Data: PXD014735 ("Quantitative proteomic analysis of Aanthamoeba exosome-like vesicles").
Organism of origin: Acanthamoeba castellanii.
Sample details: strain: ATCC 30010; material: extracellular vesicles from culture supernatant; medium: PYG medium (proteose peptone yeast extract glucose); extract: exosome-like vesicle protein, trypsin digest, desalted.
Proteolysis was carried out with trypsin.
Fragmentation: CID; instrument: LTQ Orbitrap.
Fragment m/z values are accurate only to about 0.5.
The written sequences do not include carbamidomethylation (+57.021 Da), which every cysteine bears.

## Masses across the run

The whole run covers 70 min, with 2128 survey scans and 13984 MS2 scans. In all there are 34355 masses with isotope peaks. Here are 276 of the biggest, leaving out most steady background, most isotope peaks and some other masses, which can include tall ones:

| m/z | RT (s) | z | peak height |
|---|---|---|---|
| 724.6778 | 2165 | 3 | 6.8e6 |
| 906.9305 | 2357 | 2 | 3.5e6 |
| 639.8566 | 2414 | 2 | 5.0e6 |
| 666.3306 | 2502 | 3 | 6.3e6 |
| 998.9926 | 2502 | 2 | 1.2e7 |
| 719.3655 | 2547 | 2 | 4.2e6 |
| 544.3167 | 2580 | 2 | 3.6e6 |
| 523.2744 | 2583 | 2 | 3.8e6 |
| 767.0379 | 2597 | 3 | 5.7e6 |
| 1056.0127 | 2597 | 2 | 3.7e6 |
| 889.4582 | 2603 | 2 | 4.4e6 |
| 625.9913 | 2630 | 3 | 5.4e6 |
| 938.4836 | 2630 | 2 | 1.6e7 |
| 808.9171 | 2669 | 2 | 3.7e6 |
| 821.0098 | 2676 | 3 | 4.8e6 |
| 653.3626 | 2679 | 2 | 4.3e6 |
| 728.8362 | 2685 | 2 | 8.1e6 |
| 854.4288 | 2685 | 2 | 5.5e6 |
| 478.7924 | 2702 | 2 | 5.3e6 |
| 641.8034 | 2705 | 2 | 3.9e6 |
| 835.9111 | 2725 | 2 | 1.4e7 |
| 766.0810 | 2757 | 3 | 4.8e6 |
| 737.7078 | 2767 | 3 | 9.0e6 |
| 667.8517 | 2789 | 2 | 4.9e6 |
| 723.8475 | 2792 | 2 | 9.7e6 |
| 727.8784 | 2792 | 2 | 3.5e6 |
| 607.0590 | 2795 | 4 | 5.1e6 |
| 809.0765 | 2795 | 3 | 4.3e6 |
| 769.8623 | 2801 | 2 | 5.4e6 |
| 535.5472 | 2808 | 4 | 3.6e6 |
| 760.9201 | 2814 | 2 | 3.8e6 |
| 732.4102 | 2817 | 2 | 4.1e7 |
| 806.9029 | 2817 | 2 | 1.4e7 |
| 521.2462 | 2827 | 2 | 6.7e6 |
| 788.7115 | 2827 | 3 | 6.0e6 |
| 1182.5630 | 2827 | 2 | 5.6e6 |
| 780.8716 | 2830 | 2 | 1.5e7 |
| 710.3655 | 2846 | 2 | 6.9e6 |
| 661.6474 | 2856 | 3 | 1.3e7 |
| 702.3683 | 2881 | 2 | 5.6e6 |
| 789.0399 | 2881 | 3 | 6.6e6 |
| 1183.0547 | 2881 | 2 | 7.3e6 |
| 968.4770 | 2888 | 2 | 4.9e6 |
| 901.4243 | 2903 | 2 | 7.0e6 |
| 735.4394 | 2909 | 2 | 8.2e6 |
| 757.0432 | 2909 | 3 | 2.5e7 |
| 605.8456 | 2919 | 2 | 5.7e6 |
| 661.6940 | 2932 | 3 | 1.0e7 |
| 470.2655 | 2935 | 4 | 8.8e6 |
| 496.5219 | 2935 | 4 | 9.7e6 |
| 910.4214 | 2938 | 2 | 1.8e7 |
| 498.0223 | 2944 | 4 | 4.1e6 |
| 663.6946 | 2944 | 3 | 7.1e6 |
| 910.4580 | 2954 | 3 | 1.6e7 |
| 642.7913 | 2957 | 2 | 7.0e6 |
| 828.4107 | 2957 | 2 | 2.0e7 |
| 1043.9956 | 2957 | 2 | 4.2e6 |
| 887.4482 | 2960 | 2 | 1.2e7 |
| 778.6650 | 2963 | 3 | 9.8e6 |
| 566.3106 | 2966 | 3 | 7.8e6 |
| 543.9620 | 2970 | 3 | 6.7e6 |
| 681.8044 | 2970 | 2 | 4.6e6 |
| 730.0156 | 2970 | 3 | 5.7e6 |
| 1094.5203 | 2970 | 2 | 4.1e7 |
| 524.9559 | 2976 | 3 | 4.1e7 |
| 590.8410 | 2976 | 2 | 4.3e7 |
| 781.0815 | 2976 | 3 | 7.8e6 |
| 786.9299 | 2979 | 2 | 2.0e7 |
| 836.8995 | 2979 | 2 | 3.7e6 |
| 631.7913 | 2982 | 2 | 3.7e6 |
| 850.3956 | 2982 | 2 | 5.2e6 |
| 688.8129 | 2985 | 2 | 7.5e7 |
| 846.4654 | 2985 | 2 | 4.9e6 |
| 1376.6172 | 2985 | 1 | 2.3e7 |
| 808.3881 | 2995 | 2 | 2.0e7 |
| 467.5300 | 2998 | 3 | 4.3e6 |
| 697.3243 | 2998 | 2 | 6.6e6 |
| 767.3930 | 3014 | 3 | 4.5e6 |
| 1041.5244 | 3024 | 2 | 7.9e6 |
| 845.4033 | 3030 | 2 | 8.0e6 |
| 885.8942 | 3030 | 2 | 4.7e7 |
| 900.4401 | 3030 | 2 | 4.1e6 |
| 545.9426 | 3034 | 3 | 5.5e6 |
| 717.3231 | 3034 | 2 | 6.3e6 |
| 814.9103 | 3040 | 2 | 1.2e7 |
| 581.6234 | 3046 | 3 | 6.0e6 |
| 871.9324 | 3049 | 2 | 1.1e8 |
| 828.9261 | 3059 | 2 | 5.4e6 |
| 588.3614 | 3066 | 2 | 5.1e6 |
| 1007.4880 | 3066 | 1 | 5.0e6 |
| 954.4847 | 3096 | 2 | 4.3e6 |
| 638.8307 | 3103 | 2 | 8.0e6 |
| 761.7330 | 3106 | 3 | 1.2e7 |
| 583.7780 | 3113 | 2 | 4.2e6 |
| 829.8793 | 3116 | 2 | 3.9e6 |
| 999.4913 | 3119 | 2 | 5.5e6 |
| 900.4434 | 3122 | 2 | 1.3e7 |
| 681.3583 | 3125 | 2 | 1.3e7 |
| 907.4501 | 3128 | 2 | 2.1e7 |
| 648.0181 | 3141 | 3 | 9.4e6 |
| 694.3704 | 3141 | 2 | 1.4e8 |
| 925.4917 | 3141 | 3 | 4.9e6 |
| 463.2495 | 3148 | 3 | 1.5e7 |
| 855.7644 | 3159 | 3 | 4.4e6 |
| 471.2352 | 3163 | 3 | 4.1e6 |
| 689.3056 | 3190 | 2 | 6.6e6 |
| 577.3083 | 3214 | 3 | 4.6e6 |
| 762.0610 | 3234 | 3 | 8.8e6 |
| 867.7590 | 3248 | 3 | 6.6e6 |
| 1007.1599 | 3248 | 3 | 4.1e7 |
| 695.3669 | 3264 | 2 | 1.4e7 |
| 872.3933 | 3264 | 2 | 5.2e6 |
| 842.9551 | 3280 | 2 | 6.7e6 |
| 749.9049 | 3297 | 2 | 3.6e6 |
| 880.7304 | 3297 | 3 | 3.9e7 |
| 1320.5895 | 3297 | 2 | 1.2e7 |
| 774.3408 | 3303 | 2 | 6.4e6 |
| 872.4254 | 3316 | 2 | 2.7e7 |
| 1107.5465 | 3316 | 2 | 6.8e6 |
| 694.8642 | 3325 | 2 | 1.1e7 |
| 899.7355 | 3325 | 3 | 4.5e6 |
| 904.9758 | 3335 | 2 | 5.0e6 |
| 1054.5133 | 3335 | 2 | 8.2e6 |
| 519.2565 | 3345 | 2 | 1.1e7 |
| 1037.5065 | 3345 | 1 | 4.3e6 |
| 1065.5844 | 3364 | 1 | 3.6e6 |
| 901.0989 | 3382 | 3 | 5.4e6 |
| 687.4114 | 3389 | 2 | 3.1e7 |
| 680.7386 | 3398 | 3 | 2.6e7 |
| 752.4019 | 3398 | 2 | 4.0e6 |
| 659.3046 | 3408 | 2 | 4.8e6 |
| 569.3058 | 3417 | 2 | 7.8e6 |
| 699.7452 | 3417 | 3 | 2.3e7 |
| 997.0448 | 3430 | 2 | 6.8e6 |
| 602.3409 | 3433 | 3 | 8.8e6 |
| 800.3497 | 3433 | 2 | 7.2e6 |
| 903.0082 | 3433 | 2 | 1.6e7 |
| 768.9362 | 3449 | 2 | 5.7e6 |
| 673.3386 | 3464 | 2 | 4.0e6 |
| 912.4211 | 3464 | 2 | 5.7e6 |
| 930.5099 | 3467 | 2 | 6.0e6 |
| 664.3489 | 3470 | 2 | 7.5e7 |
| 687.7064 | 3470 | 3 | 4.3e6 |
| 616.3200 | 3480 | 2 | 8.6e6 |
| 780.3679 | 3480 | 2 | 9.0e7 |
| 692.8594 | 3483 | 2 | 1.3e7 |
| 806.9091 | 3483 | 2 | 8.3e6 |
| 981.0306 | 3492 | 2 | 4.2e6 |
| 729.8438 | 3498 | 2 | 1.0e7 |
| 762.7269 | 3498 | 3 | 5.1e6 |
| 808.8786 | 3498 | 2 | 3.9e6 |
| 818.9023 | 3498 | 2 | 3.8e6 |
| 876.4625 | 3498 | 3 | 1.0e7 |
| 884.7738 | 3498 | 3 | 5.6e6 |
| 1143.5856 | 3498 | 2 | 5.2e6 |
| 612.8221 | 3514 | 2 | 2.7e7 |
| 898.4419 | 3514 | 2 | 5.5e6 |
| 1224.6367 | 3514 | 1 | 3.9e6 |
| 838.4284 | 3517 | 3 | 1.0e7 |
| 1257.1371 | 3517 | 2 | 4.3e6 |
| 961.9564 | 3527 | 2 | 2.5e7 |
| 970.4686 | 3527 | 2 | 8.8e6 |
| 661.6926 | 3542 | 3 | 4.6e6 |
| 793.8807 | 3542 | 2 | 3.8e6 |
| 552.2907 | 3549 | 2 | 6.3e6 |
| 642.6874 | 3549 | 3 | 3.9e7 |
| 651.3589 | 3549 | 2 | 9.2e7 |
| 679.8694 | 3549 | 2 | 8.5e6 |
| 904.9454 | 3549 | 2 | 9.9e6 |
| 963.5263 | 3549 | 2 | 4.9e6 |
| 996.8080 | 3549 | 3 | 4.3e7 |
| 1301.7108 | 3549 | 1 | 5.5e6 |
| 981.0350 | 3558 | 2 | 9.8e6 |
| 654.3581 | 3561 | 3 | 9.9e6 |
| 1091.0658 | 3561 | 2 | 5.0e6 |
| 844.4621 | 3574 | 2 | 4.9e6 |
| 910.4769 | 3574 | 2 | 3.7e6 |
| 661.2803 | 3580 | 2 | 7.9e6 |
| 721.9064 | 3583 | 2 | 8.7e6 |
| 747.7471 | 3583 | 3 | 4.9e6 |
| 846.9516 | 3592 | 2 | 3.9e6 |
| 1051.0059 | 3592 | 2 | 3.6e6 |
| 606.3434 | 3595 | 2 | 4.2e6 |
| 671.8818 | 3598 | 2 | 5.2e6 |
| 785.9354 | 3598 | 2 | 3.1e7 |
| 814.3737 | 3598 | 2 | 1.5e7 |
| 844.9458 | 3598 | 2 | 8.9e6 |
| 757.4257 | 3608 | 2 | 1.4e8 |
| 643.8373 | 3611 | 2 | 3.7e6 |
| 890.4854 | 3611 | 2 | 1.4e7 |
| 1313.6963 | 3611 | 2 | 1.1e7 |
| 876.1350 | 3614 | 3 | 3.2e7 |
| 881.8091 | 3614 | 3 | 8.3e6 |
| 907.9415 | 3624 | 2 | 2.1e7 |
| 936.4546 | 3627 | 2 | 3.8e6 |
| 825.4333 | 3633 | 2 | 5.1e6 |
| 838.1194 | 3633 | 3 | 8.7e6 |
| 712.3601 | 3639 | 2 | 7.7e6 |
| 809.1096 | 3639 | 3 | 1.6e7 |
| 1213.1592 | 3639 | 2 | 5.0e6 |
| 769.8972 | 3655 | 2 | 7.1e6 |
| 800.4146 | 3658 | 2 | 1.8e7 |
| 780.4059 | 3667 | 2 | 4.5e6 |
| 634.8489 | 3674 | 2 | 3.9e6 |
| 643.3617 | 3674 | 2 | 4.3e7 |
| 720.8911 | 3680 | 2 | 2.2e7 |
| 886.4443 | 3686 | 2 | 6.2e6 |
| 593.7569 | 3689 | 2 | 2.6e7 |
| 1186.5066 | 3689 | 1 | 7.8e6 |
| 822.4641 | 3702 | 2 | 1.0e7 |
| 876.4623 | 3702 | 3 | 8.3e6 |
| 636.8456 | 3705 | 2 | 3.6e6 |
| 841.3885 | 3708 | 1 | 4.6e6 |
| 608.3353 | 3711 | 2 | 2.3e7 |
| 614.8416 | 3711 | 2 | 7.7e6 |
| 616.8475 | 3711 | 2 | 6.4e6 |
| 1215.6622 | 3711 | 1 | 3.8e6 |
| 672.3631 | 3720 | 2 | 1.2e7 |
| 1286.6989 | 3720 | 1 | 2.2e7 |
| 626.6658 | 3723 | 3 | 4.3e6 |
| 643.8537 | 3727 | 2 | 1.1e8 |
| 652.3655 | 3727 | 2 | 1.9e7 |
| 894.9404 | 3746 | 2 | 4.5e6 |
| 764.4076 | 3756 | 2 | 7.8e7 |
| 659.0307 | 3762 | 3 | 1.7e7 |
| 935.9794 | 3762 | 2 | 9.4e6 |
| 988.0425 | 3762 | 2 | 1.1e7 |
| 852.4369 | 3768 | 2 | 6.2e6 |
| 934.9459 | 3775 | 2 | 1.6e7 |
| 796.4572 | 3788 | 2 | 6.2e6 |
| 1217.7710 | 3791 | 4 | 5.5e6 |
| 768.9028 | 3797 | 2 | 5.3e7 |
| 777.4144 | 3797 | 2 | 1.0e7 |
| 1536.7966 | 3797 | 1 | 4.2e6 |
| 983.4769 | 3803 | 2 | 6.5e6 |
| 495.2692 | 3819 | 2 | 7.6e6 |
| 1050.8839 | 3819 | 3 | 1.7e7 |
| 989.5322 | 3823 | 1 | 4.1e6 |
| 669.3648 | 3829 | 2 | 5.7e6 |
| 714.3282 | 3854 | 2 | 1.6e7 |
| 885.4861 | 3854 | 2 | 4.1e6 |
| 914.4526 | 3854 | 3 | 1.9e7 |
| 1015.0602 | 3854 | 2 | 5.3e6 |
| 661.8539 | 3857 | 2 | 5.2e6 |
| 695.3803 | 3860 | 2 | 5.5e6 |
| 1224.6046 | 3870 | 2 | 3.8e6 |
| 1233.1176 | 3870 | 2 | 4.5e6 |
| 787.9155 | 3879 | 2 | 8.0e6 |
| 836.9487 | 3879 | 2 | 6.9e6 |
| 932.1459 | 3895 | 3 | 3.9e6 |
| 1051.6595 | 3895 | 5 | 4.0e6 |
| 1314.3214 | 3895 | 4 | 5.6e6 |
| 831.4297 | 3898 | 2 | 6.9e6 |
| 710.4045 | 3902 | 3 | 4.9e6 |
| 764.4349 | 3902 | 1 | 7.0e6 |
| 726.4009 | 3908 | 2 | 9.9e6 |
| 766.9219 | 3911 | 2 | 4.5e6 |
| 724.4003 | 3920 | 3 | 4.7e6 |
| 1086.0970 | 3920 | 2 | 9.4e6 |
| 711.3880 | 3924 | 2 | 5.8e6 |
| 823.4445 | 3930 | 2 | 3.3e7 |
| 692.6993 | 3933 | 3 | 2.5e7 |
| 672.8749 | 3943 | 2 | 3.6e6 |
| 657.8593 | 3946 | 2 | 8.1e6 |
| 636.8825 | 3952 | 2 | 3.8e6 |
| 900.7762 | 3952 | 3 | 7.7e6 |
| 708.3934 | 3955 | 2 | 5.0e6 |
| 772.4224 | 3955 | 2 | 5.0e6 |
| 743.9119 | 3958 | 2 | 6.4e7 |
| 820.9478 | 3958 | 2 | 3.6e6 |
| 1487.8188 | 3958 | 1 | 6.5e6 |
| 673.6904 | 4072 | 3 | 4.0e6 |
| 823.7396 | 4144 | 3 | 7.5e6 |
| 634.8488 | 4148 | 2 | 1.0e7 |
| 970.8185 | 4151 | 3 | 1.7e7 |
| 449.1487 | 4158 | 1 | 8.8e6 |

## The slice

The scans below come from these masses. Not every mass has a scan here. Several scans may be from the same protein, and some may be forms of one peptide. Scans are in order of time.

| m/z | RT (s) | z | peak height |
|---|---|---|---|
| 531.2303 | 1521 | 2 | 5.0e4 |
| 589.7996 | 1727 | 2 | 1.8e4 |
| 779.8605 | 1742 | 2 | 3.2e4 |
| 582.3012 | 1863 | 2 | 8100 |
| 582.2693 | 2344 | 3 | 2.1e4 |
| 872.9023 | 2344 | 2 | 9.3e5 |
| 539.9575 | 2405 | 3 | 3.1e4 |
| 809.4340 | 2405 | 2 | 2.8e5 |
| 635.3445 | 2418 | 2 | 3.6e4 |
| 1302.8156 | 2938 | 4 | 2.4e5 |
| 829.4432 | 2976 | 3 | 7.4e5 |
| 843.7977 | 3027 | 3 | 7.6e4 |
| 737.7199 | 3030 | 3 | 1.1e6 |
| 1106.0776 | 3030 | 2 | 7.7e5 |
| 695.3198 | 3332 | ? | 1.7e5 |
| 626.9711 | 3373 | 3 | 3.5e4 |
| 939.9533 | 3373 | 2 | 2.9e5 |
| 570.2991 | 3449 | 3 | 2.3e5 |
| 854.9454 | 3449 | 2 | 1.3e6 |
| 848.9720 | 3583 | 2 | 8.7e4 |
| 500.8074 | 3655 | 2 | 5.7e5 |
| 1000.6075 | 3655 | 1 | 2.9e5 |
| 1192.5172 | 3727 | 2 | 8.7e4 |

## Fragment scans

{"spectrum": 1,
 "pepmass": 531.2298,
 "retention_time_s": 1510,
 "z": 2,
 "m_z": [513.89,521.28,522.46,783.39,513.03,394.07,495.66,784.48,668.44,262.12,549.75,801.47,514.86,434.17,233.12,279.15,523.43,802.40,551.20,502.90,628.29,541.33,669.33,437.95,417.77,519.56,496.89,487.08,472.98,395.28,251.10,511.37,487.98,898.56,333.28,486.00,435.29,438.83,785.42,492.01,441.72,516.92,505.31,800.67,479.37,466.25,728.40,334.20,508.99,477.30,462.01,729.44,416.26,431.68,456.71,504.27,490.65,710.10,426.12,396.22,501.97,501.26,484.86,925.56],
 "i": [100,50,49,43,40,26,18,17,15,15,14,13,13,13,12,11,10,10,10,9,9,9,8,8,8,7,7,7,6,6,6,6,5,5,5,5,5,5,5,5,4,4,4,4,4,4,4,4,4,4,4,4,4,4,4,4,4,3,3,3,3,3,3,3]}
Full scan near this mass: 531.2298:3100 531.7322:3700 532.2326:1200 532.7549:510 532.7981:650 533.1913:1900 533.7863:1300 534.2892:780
Candidates:
1. YDDFSTASR: confident
Marked peaks: 251.10 a(2), 262.12 y(2), 279.15 b(2), 333.28 y(3), 394.07 b(3), 416.26 y(4)-H2O, 434.17 y(4), 435.29 y(4) iso1, 504.27 y(5)-NH3, 521.28 y(5), 541.33 b(4), 628.29 b(5), 668.44 y(6), 669.33 y(6) iso1, 783.39 y(7), 784.48 y(7) iso1

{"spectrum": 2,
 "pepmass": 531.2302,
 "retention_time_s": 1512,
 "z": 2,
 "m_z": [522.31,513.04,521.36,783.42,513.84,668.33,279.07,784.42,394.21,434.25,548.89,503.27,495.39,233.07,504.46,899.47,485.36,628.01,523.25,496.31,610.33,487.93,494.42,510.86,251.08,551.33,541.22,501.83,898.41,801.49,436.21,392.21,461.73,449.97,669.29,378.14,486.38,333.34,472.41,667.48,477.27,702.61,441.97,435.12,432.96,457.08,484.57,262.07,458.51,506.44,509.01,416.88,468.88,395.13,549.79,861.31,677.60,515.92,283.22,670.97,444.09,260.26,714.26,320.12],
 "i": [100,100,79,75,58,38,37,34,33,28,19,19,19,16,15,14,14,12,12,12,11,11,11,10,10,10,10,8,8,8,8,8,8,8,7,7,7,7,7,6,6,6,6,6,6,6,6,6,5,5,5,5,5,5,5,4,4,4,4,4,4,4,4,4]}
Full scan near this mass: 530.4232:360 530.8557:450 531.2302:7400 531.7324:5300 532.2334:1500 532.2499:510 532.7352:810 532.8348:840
The same precursor as scan 1 and at about the same time. Recurring here: scan 1's b(2), b(3), b(4), y(3), y(4), y(5), y(6) and y(7).
Candidates:
1. YDDFSTASR: confident
Marked peaks: 251.08 a(2), 279.07 b(2), 333.34 y(3), 392.21 y(7)++, 394.21 b(3), 395.13 b(3) iso1, 434.25 y(4), 435.12 y(4) iso1, 503.27 y(5)-H2O, 521.36 y(5), 522.31 precursor-H2O++, 541.22 b(4), 668.33 y(6), 669.29 y(6) iso1, 783.42 y(7), 784.42 y(7) iso1, 898.41 y(8)

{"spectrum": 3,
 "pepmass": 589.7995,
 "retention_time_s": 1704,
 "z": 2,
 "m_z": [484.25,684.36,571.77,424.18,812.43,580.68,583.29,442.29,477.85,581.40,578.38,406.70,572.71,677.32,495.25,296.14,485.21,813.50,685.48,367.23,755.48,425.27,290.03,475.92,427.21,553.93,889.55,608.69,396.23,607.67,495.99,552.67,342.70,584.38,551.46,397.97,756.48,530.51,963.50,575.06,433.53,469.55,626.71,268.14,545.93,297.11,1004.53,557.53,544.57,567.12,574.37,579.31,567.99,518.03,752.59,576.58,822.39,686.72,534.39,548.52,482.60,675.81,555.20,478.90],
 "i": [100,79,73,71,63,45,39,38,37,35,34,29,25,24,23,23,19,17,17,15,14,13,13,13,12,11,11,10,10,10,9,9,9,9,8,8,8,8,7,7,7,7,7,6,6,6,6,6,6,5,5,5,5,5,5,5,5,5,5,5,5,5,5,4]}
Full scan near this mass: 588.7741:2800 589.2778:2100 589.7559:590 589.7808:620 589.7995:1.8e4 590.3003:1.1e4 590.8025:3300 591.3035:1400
Candidates:
1. (pyro)-QLAAGATVGHDR: confident
Marked peaks: 268.14 a(3), 290.03 y(2), 296.14 b(3), 342.70 y(6)++, 367.23 b(4), 396.23 a(5), 406.70 y(8)++, 424.18 b(5), 425.27 b(5) iso1, 427.21 y(3), 442.29 y(9)++, 477.85 y(10)++, 484.25 y(4), 485.21 y(4) iso1, 495.25 b(6), 534.39 y(11)++, 578.38 b(7)-H2O, 580.68 precursor-H2O++, 583.29 y(5), 584.38 y(5) iso1, 677.32 b(8)-H2O, 684.36 y(6), 685.48 y(6) iso1, 755.48 y(7), 756.48 y(7) iso1, 812.43 y(8), 813.50 y(8) iso1, 889.55 b(10), 1004.53 b(11)

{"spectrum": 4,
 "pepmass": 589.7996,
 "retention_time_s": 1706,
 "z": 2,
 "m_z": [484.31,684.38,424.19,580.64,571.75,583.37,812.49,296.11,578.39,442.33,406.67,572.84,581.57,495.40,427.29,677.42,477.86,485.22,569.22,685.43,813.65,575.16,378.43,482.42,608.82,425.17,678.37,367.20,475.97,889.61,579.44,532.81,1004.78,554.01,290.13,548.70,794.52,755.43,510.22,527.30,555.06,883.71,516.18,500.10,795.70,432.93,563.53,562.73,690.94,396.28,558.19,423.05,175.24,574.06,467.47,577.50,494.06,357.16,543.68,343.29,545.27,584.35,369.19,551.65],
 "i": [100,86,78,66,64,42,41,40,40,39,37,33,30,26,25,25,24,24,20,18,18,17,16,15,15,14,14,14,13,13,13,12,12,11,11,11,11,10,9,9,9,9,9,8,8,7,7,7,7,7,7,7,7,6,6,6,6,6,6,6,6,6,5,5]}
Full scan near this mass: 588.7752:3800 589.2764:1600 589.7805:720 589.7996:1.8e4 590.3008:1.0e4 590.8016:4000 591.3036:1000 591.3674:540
The same precursor as scan 3 and at about the same time. Recurring here: scan 3's y(4), y(5), y(6), y(7), y(8), y(8)++, y(9)++ and y(10)++.
Candidates:
1. (pyro)-QLAAGATVGHDR: confident
Marked peaks: 175.24 y(1), 290.13 y(2), 296.11 b(3), 367.20 b(4), 378.43 y(7)++, 396.28 a(5), 406.67 y(8)++, 424.19 b(5), 425.17 b(5) iso1, 427.29 y(3), 442.33 y(9)++, 477.86 y(10)++, 484.31 y(4), 485.22 y(4) iso1, 495.40 b(6), 578.39 b(7)-H2O, 579.44 b(7)-H2O iso1, 580.64 precursor-H2O++, 583.37 y(5), 584.35 y(5) iso1, 677.42 b(8)-H2O, 684.38 y(6), 685.43 y(6) iso1, 755.43 y(7), 812.49 y(8), 813.65 y(8) iso1, 889.61 b(10)

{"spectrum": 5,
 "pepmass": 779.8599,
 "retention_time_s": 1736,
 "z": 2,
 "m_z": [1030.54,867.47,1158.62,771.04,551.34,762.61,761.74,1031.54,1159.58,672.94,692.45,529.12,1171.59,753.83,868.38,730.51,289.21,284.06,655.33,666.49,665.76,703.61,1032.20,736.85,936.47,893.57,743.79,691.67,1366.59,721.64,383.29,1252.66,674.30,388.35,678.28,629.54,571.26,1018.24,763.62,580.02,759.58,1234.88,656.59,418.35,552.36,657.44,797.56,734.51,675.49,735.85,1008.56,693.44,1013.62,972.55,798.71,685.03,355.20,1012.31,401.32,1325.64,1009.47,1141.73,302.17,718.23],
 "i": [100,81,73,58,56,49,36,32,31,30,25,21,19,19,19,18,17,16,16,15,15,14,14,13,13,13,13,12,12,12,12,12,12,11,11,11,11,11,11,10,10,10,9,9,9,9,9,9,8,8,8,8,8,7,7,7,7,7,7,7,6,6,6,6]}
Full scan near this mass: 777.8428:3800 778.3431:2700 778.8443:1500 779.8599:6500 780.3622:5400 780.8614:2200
Candidates:
1. VDSVQYSNDYVNR: confident
Marked peaks: 289.21 y(2), 302.17 b(3), 383.29 b(4)-H2O, 388.35 y(3), 401.32 b(4), 551.34 y(4), 552.36 y(4) iso1, 580.02 y(9)++, 629.54 y(10)++, 666.49 y(5), 672.94 y(11)++, 674.30 b(6)-H2O, 692.45 b(6), 693.44 b(6) iso1, 730.51 y(12)++, 771.04 precursor-H2O++, 867.47 y(7), 868.38 y(7) iso1, 893.57 b(8), 1008.56 b(9), 1013.62 y(8)-NH3, 1030.54 y(8), 1031.54 y(8) iso1, 1158.62 y(9), 1159.58 y(9) iso1, 1171.59 b(10), 1252.66 b(11)-H2O, 1366.59 b(12)-H2O

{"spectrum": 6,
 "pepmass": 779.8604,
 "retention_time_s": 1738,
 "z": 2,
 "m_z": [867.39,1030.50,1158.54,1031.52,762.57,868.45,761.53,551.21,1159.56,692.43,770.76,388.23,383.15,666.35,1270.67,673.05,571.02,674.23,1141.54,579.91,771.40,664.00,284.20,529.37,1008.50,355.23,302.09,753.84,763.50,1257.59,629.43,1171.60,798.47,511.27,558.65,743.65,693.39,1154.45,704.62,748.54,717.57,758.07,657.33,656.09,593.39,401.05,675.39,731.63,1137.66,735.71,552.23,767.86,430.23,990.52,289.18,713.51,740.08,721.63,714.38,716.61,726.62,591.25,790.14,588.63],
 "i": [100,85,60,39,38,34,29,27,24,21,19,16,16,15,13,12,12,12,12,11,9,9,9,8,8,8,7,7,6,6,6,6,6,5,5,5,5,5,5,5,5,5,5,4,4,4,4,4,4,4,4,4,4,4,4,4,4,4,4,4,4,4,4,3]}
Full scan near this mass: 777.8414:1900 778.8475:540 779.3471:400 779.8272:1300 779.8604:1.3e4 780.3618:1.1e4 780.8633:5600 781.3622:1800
The same precursor as scan 5 and at about the same time. The peaks in common include scan 5's y(4), y(5), y(7), y(8), y(9), y(9)++, y(10)++ and y(11)++.
Candidates:
1. VDSVQYSNDYVNR: confident
Marked peaks: 284.20 b(3)-H2O, 289.18 y(2), 302.09 b(3), 383.15 b(4)-H2O, 388.23 y(3), 511.27 b(5)-H2O, 529.37 b(5), 551.21 y(4), 552.23 y(4) iso1, 571.02 y(9)-H2O++, 579.91 y(9)++, 629.43 y(10)++, 664.00 y(11)-H2O++, 666.35 y(5), 673.05 y(11)++, 692.43 b(6), 693.39 b(6) iso1, 770.76 precursor-H2O++, 867.39 y(7), 868.45 y(7) iso1, 990.52 b(9)-H2O, 1008.50 b(9), 1030.50 y(8), 1031.52 y(8) iso1, 1141.54 y(9)-NH3, 1154.45 b(10)-NH3, 1158.54 y(9), 1159.56 y(9) iso1, 1171.60 b(10), 1257.59 y(10), 1270.67 b(11)

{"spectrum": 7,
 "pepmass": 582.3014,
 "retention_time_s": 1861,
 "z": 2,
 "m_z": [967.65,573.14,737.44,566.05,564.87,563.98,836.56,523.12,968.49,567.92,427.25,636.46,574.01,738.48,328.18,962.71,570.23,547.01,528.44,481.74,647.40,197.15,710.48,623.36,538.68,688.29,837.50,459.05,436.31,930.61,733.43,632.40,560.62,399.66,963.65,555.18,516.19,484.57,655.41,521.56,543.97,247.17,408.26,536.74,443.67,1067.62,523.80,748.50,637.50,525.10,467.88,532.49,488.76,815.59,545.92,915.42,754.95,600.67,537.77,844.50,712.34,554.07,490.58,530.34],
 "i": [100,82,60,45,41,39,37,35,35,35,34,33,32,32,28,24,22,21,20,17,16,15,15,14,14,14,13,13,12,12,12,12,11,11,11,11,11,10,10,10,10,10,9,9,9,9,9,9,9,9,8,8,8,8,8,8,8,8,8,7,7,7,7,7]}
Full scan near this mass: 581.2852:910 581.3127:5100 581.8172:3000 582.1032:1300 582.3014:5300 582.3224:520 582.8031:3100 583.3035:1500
Candidates:
1. PVMVTISSDSK: confident
Marked peaks: 197.15 b(2), 328.18 b(3), 427.25 b(4), 436.31 y(4), 484.57 y(9)++, 523.12 y(5), 528.44 b(5), 573.14 precursor-H2O++, 623.36 b(6)-H2O, 636.46 y(6), 637.50 y(6) iso1, 710.48 b(7)-H2O, 737.44 y(7), 738.48 y(7) iso1, 815.59 b(8), 836.56 y(8), 837.50 y(8) iso1, 930.61 b(9), 967.65 y(9), 968.49 y(9) iso1

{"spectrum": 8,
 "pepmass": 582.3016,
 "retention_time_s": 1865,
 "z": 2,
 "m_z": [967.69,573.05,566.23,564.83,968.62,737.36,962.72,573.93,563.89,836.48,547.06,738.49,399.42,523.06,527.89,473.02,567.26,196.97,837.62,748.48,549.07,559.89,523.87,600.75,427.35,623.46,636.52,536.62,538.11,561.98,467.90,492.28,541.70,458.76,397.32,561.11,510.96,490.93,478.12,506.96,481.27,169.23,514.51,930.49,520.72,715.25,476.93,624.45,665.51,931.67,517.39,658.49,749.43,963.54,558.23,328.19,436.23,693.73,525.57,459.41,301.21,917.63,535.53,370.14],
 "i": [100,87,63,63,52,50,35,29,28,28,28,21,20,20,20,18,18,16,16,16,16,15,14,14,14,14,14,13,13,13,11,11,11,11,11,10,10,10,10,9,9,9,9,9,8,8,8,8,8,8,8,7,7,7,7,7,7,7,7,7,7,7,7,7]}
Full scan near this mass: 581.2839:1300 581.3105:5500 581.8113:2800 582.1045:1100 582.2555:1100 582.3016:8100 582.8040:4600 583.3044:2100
Same precursor as scan 7 and at about the same time. Shared peaks include scan 7's b(4), b(9), y(4), y(5), y(6), y(7), y(8) and y(9).
Candidates:
1. PVMVTISSDSK: confident
Marked peaks: 169.23 a(2), 196.97 b(2), 328.19 b(3), 427.35 b(4), 436.23 y(4), 523.06 y(5), 573.05 precursor-H2O++, 623.46 b(6)-H2O, 636.52 y(6), 737.36 y(7), 738.49 y(7) iso1, 836.48 y(8), 837.62 y(8) iso1, 930.49 b(9), 967.69 y(9), 968.62 y(9) iso1

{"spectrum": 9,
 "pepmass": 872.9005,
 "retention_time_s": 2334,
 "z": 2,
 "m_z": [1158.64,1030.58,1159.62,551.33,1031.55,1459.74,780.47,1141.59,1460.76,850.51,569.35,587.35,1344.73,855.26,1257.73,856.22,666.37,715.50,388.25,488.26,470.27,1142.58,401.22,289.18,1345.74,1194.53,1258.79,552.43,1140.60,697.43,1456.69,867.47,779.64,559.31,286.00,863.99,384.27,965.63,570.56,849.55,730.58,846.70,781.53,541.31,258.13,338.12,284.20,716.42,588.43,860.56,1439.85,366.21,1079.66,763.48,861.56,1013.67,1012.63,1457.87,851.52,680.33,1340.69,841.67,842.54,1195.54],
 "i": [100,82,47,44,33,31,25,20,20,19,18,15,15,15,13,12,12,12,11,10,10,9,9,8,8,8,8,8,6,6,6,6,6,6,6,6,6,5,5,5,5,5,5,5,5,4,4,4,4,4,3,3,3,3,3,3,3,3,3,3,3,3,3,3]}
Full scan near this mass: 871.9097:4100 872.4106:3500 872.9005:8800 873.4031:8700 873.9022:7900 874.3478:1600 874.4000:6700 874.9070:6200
Against scan 6, this peptide measures about 186.08 Da heavier. Recurring here: that scan's y(2), y(3), y(4), y(5), y(7), y(8), y(9) and y(10). Moved by the same mass: scan 6's b(3) to 488.26 (b(4) here), b(5) to 715.50 (b(6) here), b(9) to 1194.53 (b(10) here), b(11) to 1456.69 (b(12) here).
Candidates:
1. WVDSVQYSNDYVNR: confident
Marked peaks: 289.18 y(2), 384.27 b(3)-NH3, 388.25 y(3), 401.22 b(3), 470.27 b(4)-H2O, 488.26 b(4), 551.33 y(4), 552.43 y(4) iso1, 559.31 a(5), 569.35 b(5)-H2O, 587.35 b(5), 588.43 b(5) iso1, 666.37 y(5), 697.43 b(6)-H2O, 715.50 b(6), 716.42 b(6) iso1, 730.58 y(12)++, 763.48 y(6)-NH3, 780.47 y(6), 781.53 y(6) iso1, 849.55 y(7)-H2O, 850.51 a(7) or y(7)-NH3, 860.56 b(7)-H2O, 863.99 precursor-H2O++, 867.47 y(7), 965.63 b(8), 1012.63 y(8)-H2O, 1030.58 y(8), 1031.55 y(8) iso1, 1079.66 b(9), 1140.60 y(9)-H2O, 1141.59 y(9)-NH3, 1142.58 y(9)-NH3 iso1, 1158.64 y(9), 1159.62 y(9) iso1, 1194.53 b(10), 1195.54 b(10) iso1, 1257.73 y(10), 1258.79 y(10) iso1, 1340.69 b(11)-NH3, 1344.73 y(11), 1345.74 y(11) iso1, 1456.69 b(12), 1457.87 b(12) iso1, 1459.74 y(12), 1460.76 y(12) iso1

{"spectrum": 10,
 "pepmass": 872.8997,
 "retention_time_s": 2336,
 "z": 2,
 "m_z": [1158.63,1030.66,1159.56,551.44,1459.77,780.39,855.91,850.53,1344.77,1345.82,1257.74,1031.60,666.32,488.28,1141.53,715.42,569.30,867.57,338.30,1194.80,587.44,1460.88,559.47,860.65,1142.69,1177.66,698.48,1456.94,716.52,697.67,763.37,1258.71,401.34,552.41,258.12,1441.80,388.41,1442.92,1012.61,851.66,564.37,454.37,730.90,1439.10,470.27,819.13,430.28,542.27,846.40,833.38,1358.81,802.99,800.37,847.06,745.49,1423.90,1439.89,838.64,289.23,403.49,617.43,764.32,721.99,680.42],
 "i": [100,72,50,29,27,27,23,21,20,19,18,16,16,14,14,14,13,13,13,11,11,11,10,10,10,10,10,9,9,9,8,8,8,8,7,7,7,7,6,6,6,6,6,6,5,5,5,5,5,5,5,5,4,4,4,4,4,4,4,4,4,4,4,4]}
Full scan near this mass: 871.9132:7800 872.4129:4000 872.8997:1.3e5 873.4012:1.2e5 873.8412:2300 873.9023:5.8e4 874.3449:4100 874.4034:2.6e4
Same precursor as scan 9 and at about the same time. Recurring here: scan 9's y(4), y(5), y(7), y(8), y(9), y(10), y(11) and y(12).
Candidates:
1. WVDSVQYSNDYVNR: confident
Marked peaks: 289.23 y(2), 388.41 y(3), 401.34 b(3), 470.27 b(4)-H2O, 488.28 b(4), 551.44 y(4), 552.41 y(4) iso1, 559.47 a(5), 569.30 b(5)-H2O, 587.44 b(5), 666.32 y(5), 698.48 b(6)-NH3, 715.42 b(6), 850.53 y(7)-NH3 or a(7), 867.57 y(7), 1012.61 y(8)-H2O, 1030.66 y(8), 1031.60 y(8) iso1, 1141.53 y(9)-NH3, 1142.69 y(9)-NH3 iso1, 1158.63 y(9), 1159.56 y(9) iso1, 1177.66 b(10)-NH3, 1257.74 y(10), 1258.71 y(10) iso1, 1344.77 y(11), 1345.82 y(11) iso1, 1441.80 y(12)-H2O, 1442.92 y(12)-H2O iso1, 1459.77 y(12), 1460.88 y(12) iso1

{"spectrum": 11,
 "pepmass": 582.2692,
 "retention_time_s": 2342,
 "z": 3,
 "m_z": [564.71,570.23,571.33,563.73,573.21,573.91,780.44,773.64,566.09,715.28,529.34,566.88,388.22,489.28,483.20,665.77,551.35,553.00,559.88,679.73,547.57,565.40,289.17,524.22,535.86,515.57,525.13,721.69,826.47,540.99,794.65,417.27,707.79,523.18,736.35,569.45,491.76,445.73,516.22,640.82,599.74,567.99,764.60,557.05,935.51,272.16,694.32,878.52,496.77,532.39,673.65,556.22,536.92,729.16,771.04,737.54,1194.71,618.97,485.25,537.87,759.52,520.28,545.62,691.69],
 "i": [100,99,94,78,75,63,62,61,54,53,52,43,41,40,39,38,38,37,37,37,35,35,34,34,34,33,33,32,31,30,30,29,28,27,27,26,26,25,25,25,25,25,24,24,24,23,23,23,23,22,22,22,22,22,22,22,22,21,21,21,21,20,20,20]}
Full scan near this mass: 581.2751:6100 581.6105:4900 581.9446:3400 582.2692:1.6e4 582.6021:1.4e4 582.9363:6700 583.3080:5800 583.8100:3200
Same neutral mass as scan 9, in a different charge state and at about the same time. Shared peaks include scan 9's b(6), y(2), y(3), y(4) and y(6).
Candidates:
1. WVDSVQYSNDYVNR: probable
Marked peaks: 272.16 y(2)-NH3, 289.17 y(2), 388.22 y(3), 483.20 b(8)++, 515.57 y(8)++, 551.35 y(4), 679.73 b(11)++, 715.28 b(6), 729.16 b(12)++, 771.04 y(13)-H2O++, 780.44 y(6), 878.52 b(7)

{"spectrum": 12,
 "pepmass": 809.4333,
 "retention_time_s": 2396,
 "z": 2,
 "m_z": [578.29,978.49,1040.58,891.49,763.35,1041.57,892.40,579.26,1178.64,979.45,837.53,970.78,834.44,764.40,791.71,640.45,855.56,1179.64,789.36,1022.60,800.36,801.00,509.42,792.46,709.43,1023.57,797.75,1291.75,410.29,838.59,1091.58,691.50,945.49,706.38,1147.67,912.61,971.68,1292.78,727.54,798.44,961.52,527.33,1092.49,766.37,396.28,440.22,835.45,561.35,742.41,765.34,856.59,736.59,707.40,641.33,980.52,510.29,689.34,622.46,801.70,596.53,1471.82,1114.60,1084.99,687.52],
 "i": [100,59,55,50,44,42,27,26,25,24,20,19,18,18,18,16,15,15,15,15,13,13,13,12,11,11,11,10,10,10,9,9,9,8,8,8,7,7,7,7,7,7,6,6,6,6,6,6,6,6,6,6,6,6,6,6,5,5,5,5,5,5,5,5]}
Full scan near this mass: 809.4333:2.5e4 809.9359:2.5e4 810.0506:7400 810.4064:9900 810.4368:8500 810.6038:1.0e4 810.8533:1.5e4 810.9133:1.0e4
Candidates:
1. VGAVLSLSGAGQPNGYK: confident
Marked peaks: 440.22 b(5), 509.42 b(6)-H2O, 527.33 b(6), 561.35 y(5)-NH3, 578.29 y(5), 579.26 y(5) iso1, 622.46 b(7)-H2O, 640.45 b(7), 641.33 b(7) iso1, 689.34 y(6)-NH3, 706.38 y(6), 709.43 b(8)-H2O, 727.54 b(8), 763.35 y(7), 764.40 y(7) iso1, 766.37 b(9)-H2O, 800.36 precursor-H2O++, 834.44 y(8), 835.45 y(8) iso1, 837.53 b(10)-H2O, 838.59 b(10)-H2O iso1, 855.56 b(10), 856.59 b(10) iso1, 891.49 y(9), 892.40 y(9) iso1, 912.61 b(11), 961.52 y(10)-NH3, 978.49 y(10), 979.45 y(10) iso1, 1022.60 b(12)-H2O, 1040.58 b(12), 1041.57 b(12) iso1, 1091.58 y(11), 1092.49 y(11) iso1, 1178.64 y(12), 1179.64 y(12) iso1, 1291.75 y(13), 1292.78 y(13) iso1, 1471.82 b(16)

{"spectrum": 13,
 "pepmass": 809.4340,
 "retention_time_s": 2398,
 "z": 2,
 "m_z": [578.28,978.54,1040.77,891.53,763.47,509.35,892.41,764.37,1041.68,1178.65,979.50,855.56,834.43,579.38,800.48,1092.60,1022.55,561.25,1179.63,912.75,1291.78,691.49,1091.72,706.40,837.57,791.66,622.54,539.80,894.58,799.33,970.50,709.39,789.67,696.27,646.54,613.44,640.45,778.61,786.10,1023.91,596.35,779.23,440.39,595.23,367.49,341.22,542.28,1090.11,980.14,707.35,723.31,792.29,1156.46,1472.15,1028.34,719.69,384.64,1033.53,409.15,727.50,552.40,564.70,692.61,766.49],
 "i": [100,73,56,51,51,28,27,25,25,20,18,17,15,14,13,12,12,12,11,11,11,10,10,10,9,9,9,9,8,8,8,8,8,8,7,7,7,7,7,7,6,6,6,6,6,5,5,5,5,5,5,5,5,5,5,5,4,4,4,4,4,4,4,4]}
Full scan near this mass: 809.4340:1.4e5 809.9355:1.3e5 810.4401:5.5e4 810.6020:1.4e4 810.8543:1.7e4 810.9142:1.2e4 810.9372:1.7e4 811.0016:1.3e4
The same precursor as scan 12 and at about the same time. Shared peaks include that scan's y(6), y(7), y(8), y(9), y(10), y(11), y(12) and y(13).
Candidates:
1. VGAVLSLSGAGQPNGYK: confident
Marked peaks: 440.39 b(5), 509.35 b(6)-H2O, 561.25 y(5)-NH3, 578.28 y(5), 579.38 y(5) iso1, 622.54 b(7)-H2O, 640.45 b(7), 646.54 y(13)++, 706.40 y(6), 707.35 y(6) iso1, 727.50 b(8), 763.47 y(7), 764.37 y(7) iso1, 766.49 b(9)-H2O, 800.48 precursor-H2O++, 834.43 y(8), 837.57 b(10)-H2O, 855.56 b(10), 891.53 y(9), 892.41 y(9) iso1, 894.58 b(11)-H2O, 978.54 y(10), 979.50 y(10) iso1, 1022.55 b(12)-H2O, 1040.77 b(12), 1041.68 b(12) iso1, 1091.72 y(11), 1178.65 y(12), 1179.63 y(12) iso1, 1291.78 y(13)

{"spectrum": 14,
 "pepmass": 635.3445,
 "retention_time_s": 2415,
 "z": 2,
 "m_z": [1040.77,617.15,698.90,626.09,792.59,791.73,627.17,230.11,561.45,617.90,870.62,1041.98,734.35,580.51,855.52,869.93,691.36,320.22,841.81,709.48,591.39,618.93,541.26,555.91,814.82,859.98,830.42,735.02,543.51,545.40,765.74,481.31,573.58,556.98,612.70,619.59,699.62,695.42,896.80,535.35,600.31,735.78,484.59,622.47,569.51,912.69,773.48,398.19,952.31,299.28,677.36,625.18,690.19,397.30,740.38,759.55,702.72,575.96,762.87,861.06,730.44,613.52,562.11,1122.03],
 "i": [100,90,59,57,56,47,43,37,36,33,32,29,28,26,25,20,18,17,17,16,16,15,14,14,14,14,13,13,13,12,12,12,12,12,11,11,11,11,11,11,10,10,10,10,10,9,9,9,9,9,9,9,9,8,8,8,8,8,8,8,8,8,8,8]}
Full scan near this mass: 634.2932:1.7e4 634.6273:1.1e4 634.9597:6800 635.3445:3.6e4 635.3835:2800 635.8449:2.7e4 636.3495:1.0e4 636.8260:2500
Candidates:
1. VGAVLSLSGAGQPN: possible
Marked peaks: 230.11 y(2), 299.28 a(4), 397.30 y(4)-H2O, 398.19 y(4)-NH3, 543.51 y(6), 622.47 b(7)-H2O, 626.09 precursor-H2O++, 709.48 b(8)-H2O, 830.42 y(9), 855.52 b(10), 912.69 b(11), 1040.77 b(12)

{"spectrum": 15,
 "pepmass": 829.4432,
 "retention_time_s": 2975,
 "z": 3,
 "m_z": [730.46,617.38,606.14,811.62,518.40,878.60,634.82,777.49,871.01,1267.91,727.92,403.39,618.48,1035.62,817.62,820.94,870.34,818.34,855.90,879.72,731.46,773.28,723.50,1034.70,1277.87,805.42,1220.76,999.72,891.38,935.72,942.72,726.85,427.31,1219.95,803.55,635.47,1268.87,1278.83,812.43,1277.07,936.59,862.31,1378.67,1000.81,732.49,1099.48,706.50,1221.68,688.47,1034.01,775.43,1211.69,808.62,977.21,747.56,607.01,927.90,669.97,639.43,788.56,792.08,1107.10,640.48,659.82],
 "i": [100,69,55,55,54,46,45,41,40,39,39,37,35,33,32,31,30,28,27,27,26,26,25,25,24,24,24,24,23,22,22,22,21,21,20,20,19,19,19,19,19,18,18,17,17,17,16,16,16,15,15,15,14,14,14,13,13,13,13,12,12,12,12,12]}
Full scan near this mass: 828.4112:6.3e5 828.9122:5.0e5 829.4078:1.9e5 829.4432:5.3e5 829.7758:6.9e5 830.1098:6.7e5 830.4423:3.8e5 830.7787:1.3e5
Candidates:
1. FKTESIATGVNAGPNGLVIVDMPR: confident
Marked peaks: 403.39 y(3), 518.40 y(4), 606.14 y(11)++, 617.38 y(5), 618.48 y(5) iso1, 634.82 y(12)++, 669.97 y(13)++, 688.47 b(6)-H2O, 706.50 b(6), 730.46 y(6), 731.46 y(6) iso1, 773.28 b(16)++, 777.49 b(7), 805.42 y(16)++, 855.90 y(17)++, 878.60 b(8), 879.72 b(8) iso1, 891.38 y(18)++, 935.72 b(9) or b(19)++, 942.72 y(8), 999.72 y(9), 1000.81 y(9) iso1, 1034.70 b(10), 1219.95 b(12), 1267.91 y(12), 1268.87 y(12) iso1

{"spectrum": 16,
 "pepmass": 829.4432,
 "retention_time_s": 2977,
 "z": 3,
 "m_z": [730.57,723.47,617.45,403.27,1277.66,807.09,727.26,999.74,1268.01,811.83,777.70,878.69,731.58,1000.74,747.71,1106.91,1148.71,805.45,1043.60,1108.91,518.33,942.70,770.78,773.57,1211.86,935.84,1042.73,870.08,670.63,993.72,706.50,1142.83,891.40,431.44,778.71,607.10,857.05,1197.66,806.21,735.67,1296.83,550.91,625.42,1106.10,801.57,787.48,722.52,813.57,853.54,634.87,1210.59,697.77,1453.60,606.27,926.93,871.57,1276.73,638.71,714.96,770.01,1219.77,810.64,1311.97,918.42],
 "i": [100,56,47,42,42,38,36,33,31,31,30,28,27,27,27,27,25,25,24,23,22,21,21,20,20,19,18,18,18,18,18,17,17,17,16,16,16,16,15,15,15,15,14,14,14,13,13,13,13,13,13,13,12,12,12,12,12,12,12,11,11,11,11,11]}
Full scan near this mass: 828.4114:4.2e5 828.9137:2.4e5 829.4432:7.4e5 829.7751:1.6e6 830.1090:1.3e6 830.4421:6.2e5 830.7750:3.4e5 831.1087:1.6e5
Same precursor as scan 15 and at about the same time. Shared peaks include that scan's y(3), y(4), y(5), y(6), y(8), y(9), y(12) and y(18)++.
Candidates:
1. FKTESIATGVNAGPNGLVIVDMPR: confident
Marked peaks: 403.27 y(3), 518.33 y(4), 617.45 y(5), 706.50 b(6), 727.26 y(14)++, 730.57 y(6), 731.58 y(6) iso1, 735.67 b(15)-H2O++, 777.70 b(7), 778.71 b(7) iso1, 870.08 b(18)-H2O++, 878.69 b(8), 891.40 y(18)++, 935.84 b(19)++, 942.70 y(8), 999.74 y(9), 1042.73 b(21)++, 1106.10 y(22)++, 1148.71 b(11), 1219.77 b(12), 1268.01 y(12), 1276.73 b(13)

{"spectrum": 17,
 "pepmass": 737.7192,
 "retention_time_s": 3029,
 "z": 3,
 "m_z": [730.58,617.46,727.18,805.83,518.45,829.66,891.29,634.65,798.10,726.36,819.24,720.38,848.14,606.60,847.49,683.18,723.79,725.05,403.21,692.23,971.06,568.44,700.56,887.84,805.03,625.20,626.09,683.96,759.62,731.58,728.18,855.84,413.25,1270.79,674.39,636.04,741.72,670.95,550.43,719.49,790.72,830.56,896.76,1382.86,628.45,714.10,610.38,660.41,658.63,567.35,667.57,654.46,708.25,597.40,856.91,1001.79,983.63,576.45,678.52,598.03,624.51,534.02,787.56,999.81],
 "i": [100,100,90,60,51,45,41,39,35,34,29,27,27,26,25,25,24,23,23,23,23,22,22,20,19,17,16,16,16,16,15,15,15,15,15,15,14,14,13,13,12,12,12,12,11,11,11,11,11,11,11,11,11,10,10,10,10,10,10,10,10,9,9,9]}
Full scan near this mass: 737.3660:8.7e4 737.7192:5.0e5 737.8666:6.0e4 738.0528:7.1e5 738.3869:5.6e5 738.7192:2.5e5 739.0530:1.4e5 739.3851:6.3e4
Compared with scan 15, this peptide measures about 275.17 Da lighter. The peaks in common include that scan's y(4), y(5), y(6), y(9), y(12)++, y(16)++, y(17)++ and y(18)++. Moved by the same mass: that scan's b(10) to 759.62 (b(8) here).
Candidates:
1. TESIATGVNAGPNGLVIVDMPR: confident
Marked peaks: 518.45 y(4), 617.46 y(5), 634.65 y(12)++, 660.41 b(7), 683.18 b(15)-H2O++, 692.23 b(15)++, 727.18 y(14)++, 730.58 y(6), 731.58 y(6) iso1, 741.72 b(16)++, 759.62 b(8), 798.10 b(17)++, 805.03 y(16)++, 829.66 y(7), 830.56 y(7) iso1, 855.84 y(17)++, 891.29 y(18)++, 983.63 b(11)-H2O, 999.81 y(9), 1001.79 b(11), 1382.86 b(15)

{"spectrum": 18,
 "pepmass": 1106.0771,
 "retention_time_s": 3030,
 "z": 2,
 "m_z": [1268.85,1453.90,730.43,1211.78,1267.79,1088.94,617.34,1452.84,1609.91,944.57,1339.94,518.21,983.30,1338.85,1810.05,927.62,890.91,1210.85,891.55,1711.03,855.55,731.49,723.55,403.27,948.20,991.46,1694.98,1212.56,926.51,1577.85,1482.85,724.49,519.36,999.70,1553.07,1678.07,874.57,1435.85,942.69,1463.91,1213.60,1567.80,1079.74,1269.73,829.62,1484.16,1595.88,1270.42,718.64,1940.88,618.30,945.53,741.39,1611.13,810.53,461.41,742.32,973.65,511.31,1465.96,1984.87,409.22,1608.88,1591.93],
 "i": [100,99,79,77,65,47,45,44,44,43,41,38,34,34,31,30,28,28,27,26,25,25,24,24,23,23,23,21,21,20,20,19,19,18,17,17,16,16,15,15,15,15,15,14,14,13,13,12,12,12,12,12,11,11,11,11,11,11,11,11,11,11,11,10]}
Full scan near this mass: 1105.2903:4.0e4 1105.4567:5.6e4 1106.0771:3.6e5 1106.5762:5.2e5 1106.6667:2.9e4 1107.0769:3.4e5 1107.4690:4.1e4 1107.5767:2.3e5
Same neutral mass as scan 17, in a different charge state and at about the same time. Recurring here: scan 17's y(4), y(5), y(6), y(7) and y(9).
Candidates:
1. TESIATGVNAGPNGLVIVDMPR: confident
Marked peaks: 403.27 y(3), 518.21 y(4), 617.34 y(5), 618.30 y(5) iso1, 730.43 y(6), 741.39 b(8)-H2O, 829.62 y(7), 855.55 b(9)-H2O or y(17)++, 926.51 b(10)-H2O, 927.62 b(10)-NH3, 942.69 y(8), 944.57 b(10), 945.53 b(10) iso1, 999.70 y(9), 1210.85 y(11), 1267.79 y(12), 1338.85 y(13), 1435.85 y(14)-NH3, 1452.84 y(14), 1463.91 b(16)-H2O, 1577.85 b(17)-NH3, 1591.93 y(16)-NH3, 1608.88 y(16)

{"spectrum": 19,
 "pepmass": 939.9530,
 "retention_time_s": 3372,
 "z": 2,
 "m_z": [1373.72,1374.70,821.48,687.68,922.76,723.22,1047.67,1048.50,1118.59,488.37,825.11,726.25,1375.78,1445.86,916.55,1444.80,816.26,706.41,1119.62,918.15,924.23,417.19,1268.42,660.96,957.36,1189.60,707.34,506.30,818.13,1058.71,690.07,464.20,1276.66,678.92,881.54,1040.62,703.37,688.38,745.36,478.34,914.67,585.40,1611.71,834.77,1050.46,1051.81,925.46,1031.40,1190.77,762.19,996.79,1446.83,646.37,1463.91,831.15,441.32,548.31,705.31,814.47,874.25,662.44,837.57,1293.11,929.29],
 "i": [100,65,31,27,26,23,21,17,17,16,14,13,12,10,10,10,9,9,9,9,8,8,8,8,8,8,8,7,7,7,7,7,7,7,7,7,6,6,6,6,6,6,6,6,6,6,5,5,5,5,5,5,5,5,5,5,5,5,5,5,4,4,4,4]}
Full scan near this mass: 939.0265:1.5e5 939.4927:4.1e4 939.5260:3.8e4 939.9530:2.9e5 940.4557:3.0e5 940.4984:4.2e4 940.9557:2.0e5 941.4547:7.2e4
Candidates:
1. ETGFAPSAALLDELDDSK: confident
Marked peaks: 417.19 b(4)-H2O, 464.20 y(4), 478.34 a(5), 488.37 b(5)-H2O, 506.30 b(5), 585.40 b(6)-H2O, 662.44 a(7), 687.68 y(13)++, 688.38 y(6)-H2O, 706.41 y(6), 723.22 y(14)++, 814.47 b(9)-H2O, 821.48 y(7), 825.11 y(16)++, 916.55 y(8)-H2O, 1040.62 b(11)-H2O, 1047.67 y(9), 1048.50 y(9) iso1, 1058.71 b(11), 1118.59 y(10), 1119.62 y(10) iso1, 1189.60 y(11), 1190.77 y(11) iso1, 1276.66 y(12), 1373.72 y(13), 1374.70 y(13) iso1, 1444.80 y(14), 1445.86 y(14) iso1

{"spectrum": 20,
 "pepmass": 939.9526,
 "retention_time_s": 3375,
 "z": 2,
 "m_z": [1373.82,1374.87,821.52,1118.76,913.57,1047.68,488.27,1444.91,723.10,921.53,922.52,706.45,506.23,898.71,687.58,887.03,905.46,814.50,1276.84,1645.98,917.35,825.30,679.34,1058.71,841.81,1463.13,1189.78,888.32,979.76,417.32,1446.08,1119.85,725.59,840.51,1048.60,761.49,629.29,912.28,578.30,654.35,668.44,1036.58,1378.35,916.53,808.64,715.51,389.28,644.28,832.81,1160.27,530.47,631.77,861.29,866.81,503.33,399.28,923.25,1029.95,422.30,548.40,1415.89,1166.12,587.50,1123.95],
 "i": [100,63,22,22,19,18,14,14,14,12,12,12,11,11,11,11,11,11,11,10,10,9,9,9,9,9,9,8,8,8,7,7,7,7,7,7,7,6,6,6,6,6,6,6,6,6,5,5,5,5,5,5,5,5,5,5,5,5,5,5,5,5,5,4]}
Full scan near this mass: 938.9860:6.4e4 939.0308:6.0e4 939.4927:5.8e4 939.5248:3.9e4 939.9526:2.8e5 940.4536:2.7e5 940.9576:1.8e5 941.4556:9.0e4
The same precursor as scan 19 and at about the same time. Recurring here: scan 19's y(10), y(11), y(12), y(13), y(13)++, y(14), y(14)++ and y(16)++.
Candidates:
1. ETGFAPSAALLDELDDSK: confident
Marked peaks: 417.32 b(4)-H2O, 488.27 b(5)-H2O, 506.23 b(5), 687.58 y(13)++, 706.45 y(6), 723.10 y(14)++, 761.49 b(8), 814.50 b(9)-H2O, 821.52 y(7), 825.30 y(16)++, 916.53 y(8)-H2O, 1047.68 y(9), 1048.60 y(9) iso1, 1058.71 b(11), 1118.76 y(10), 1119.85 y(10) iso1, 1189.78 y(11), 1276.84 y(12), 1373.82 y(13), 1374.87 y(13) iso1, 1415.89 b(14), 1444.91 y(14), 1446.08 y(14) iso1, 1645.98 b(16)

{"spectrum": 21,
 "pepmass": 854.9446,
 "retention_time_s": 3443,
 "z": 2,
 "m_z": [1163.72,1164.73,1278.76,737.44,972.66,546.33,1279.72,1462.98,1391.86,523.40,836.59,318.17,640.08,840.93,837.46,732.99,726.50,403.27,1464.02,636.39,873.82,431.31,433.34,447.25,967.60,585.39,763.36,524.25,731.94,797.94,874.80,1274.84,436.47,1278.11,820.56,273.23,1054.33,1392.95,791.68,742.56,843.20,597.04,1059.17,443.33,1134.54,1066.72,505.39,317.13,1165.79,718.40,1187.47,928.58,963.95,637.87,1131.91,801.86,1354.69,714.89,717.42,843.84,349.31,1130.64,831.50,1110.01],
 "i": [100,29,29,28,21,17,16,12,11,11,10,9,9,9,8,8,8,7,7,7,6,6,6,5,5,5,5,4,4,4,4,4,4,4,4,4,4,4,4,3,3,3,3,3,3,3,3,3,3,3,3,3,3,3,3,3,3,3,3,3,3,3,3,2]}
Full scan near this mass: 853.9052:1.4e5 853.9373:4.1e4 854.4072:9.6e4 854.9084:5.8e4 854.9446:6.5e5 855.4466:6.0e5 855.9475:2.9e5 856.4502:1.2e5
Against scan 8, this peptide measures about 545.29 Da heavier. Shared peaks include that scan's y(4), y(5), y(6), y(7), y(8) and y(9). Shifted by that mass: scan 8's b(2) to 742.56 (b(7) here), b(4) to 972.66 (b(9) here).
Candidates:
1. VFALDPVMVTISSDSK: confident
Marked peaks: 318.17 b(3), 349.31 y(3), 431.31 b(4), 436.47 y(4), 505.39 y(5)-H2O, 523.40 y(5), 524.25 y(5) iso1, 546.33 b(5), 636.39 y(6), 640.08 y(12)++, 737.44 y(7), 742.56 b(7), 836.59 y(8), 967.60 y(9), 972.66 b(9), 1066.72 y(10), 1163.72 y(11), 1164.73 y(11) iso1, 1278.76 y(12), 1279.72 y(12) iso1, 1391.86 y(13), 1392.95 y(13) iso1, 1462.98 y(14), 1464.02 y(14) iso1

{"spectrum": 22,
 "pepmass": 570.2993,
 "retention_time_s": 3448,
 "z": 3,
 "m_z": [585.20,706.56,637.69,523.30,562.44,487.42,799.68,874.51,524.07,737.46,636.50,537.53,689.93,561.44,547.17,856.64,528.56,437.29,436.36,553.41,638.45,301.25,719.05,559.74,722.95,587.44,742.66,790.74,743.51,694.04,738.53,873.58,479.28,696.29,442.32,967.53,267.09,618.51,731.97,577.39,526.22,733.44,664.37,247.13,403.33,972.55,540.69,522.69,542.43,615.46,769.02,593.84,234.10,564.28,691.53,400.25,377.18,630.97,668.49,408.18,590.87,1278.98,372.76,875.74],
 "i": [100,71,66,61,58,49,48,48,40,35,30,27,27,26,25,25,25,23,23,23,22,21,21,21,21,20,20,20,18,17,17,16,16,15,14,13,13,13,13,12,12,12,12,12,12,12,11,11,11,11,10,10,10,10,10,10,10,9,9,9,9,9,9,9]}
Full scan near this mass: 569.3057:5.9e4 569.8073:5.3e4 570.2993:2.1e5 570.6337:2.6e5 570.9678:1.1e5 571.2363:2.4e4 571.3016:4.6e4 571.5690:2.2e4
The same neutral mass as scan 21, at another charge and at about the same time. The peaks in common include that scan's b(7), b(9), y(4), y(5), y(6), y(7) and y(9).
Candidates:
1. VFALDPVMVTISSDSK: confident
Marked peaks: 234.10 y(2), 247.13 b(2), 436.36 y(4), 437.29 b(8)++, 523.30 y(5), 528.56 b(10)-H2O++ or b(5)-H2O, 537.53 b(10)++, 585.20 b(11)-H2O++, 593.84 b(11)++, 615.46 a(6), 636.50 y(6), 637.69 b(12)++, 731.97 y(14)++, 737.46 y(7), 742.66 b(7), 873.58 b(8), 967.53 y(9), 972.55 b(9)

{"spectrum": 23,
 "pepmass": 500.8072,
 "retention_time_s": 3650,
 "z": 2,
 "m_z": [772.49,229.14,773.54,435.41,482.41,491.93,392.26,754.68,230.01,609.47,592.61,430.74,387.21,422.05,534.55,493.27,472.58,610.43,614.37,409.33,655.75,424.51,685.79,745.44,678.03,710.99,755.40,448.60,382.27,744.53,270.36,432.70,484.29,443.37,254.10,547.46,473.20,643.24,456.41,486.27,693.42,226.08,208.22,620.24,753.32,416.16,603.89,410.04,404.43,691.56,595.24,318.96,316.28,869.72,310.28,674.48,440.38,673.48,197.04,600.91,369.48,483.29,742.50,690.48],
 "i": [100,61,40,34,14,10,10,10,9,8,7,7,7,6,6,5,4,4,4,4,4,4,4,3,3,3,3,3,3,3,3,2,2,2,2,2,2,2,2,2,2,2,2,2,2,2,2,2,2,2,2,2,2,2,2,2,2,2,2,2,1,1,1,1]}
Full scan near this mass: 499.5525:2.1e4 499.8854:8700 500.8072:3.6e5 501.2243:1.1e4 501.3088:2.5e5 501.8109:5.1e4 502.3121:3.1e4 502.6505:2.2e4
Candidates:
1. VPLVSIYPL: confident
Marked peaks: 229.14 y(2), 392.26 y(3), 409.33 b(4), 491.93 precursor-H2O++, 609.47 b(6), 610.43 b(6) iso1, 744.53 a(7), 772.49 b(7), 773.54 b(7) iso1

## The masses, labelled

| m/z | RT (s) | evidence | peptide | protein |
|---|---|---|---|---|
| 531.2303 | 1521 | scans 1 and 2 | YDDFSTASR | Leucine-binding protein domain-containing protein (L8GCL7) |
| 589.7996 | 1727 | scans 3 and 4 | (pyro)-QLAAGATVGHDR | Leucine-binding protein domain-containing protein (L8GCL7) |
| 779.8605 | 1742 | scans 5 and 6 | VDSVQYSNDYVNR | Leucine-binding protein domain-containing protein (L8GCL7) |
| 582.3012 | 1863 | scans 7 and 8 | PVMVTISSDSK | Leucine-binding protein domain-containing protein (L8GCL7) |
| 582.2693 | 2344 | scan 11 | WVDSVQYSNDYVNR | Leucine-binding protein domain-containing protein (L8GCL7) |
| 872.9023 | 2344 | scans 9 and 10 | WVDSVQYSNDYVNR | Leucine-binding protein domain-containing protein (L8GCL7) |
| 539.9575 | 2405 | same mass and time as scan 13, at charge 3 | VGAVLSLSGAGQPNGYK | Leucine-binding protein domain-containing protein (L8GCL7) |
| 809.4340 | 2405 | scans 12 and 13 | VGAVLSLSGAGQPNGYK | Leucine-binding protein domain-containing protein (L8GCL7) |
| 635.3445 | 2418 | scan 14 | VGAVLSLSGAGQPN (only a guess) | Leucine-binding protein domain-containing protein (L8GCL7), if the peptide is right |
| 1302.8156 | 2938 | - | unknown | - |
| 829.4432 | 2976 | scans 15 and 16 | FKTESIATGVNAGPNGLVIVDMPR | Leucine-binding protein domain-containing protein (L8GCL7) |
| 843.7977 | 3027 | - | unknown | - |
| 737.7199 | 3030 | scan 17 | TESIATGVNAGPNGLVIVDMPR | Leucine-binding protein domain-containing protein (L8GCL7) |
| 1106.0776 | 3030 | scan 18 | TESIATGVNAGPNGLVIVDMPR | Leucine-binding protein domain-containing protein (L8GCL7) |
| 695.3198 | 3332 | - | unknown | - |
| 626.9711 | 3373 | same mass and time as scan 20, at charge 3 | ETGFAPSAALLDELDDSK | Leucine-binding protein domain-containing protein (L8GCL7) |
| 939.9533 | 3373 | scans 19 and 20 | ETGFAPSAALLDELDDSK | Leucine-binding protein domain-containing protein (L8GCL7) |
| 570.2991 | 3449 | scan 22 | VFALDPVMVTISSDSK | Leucine-binding protein domain-containing protein (L8GCL7) |
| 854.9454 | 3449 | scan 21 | VFALDPVMVTISSDSK | Leucine-binding protein domain-containing protein (L8GCL7) |
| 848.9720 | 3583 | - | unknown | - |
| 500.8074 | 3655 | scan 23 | VPLVSIYPL | Leucine-binding protein domain-containing protein (L8GCL7) |
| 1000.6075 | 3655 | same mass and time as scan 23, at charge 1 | VPLVSIYPL | Leucine-binding protein domain-containing protein (L8GCL7) |
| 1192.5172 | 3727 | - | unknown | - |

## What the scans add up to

- Scans 1, 2, 3, 4, 5, 6, 7, 8, 9, 10, 11, 12, 13, 15, 16, 17, 18, 19, 20, 21, 22 and 23: 11 peptides of Leucine-binding protein domain-containing protein (ACA1_109120, L8GCL7). These scans cover residues 305-320, 342-365, 377-393, 426-434, 455-481 and 502-527 of its 601 residues. Scan 14 may belong here too.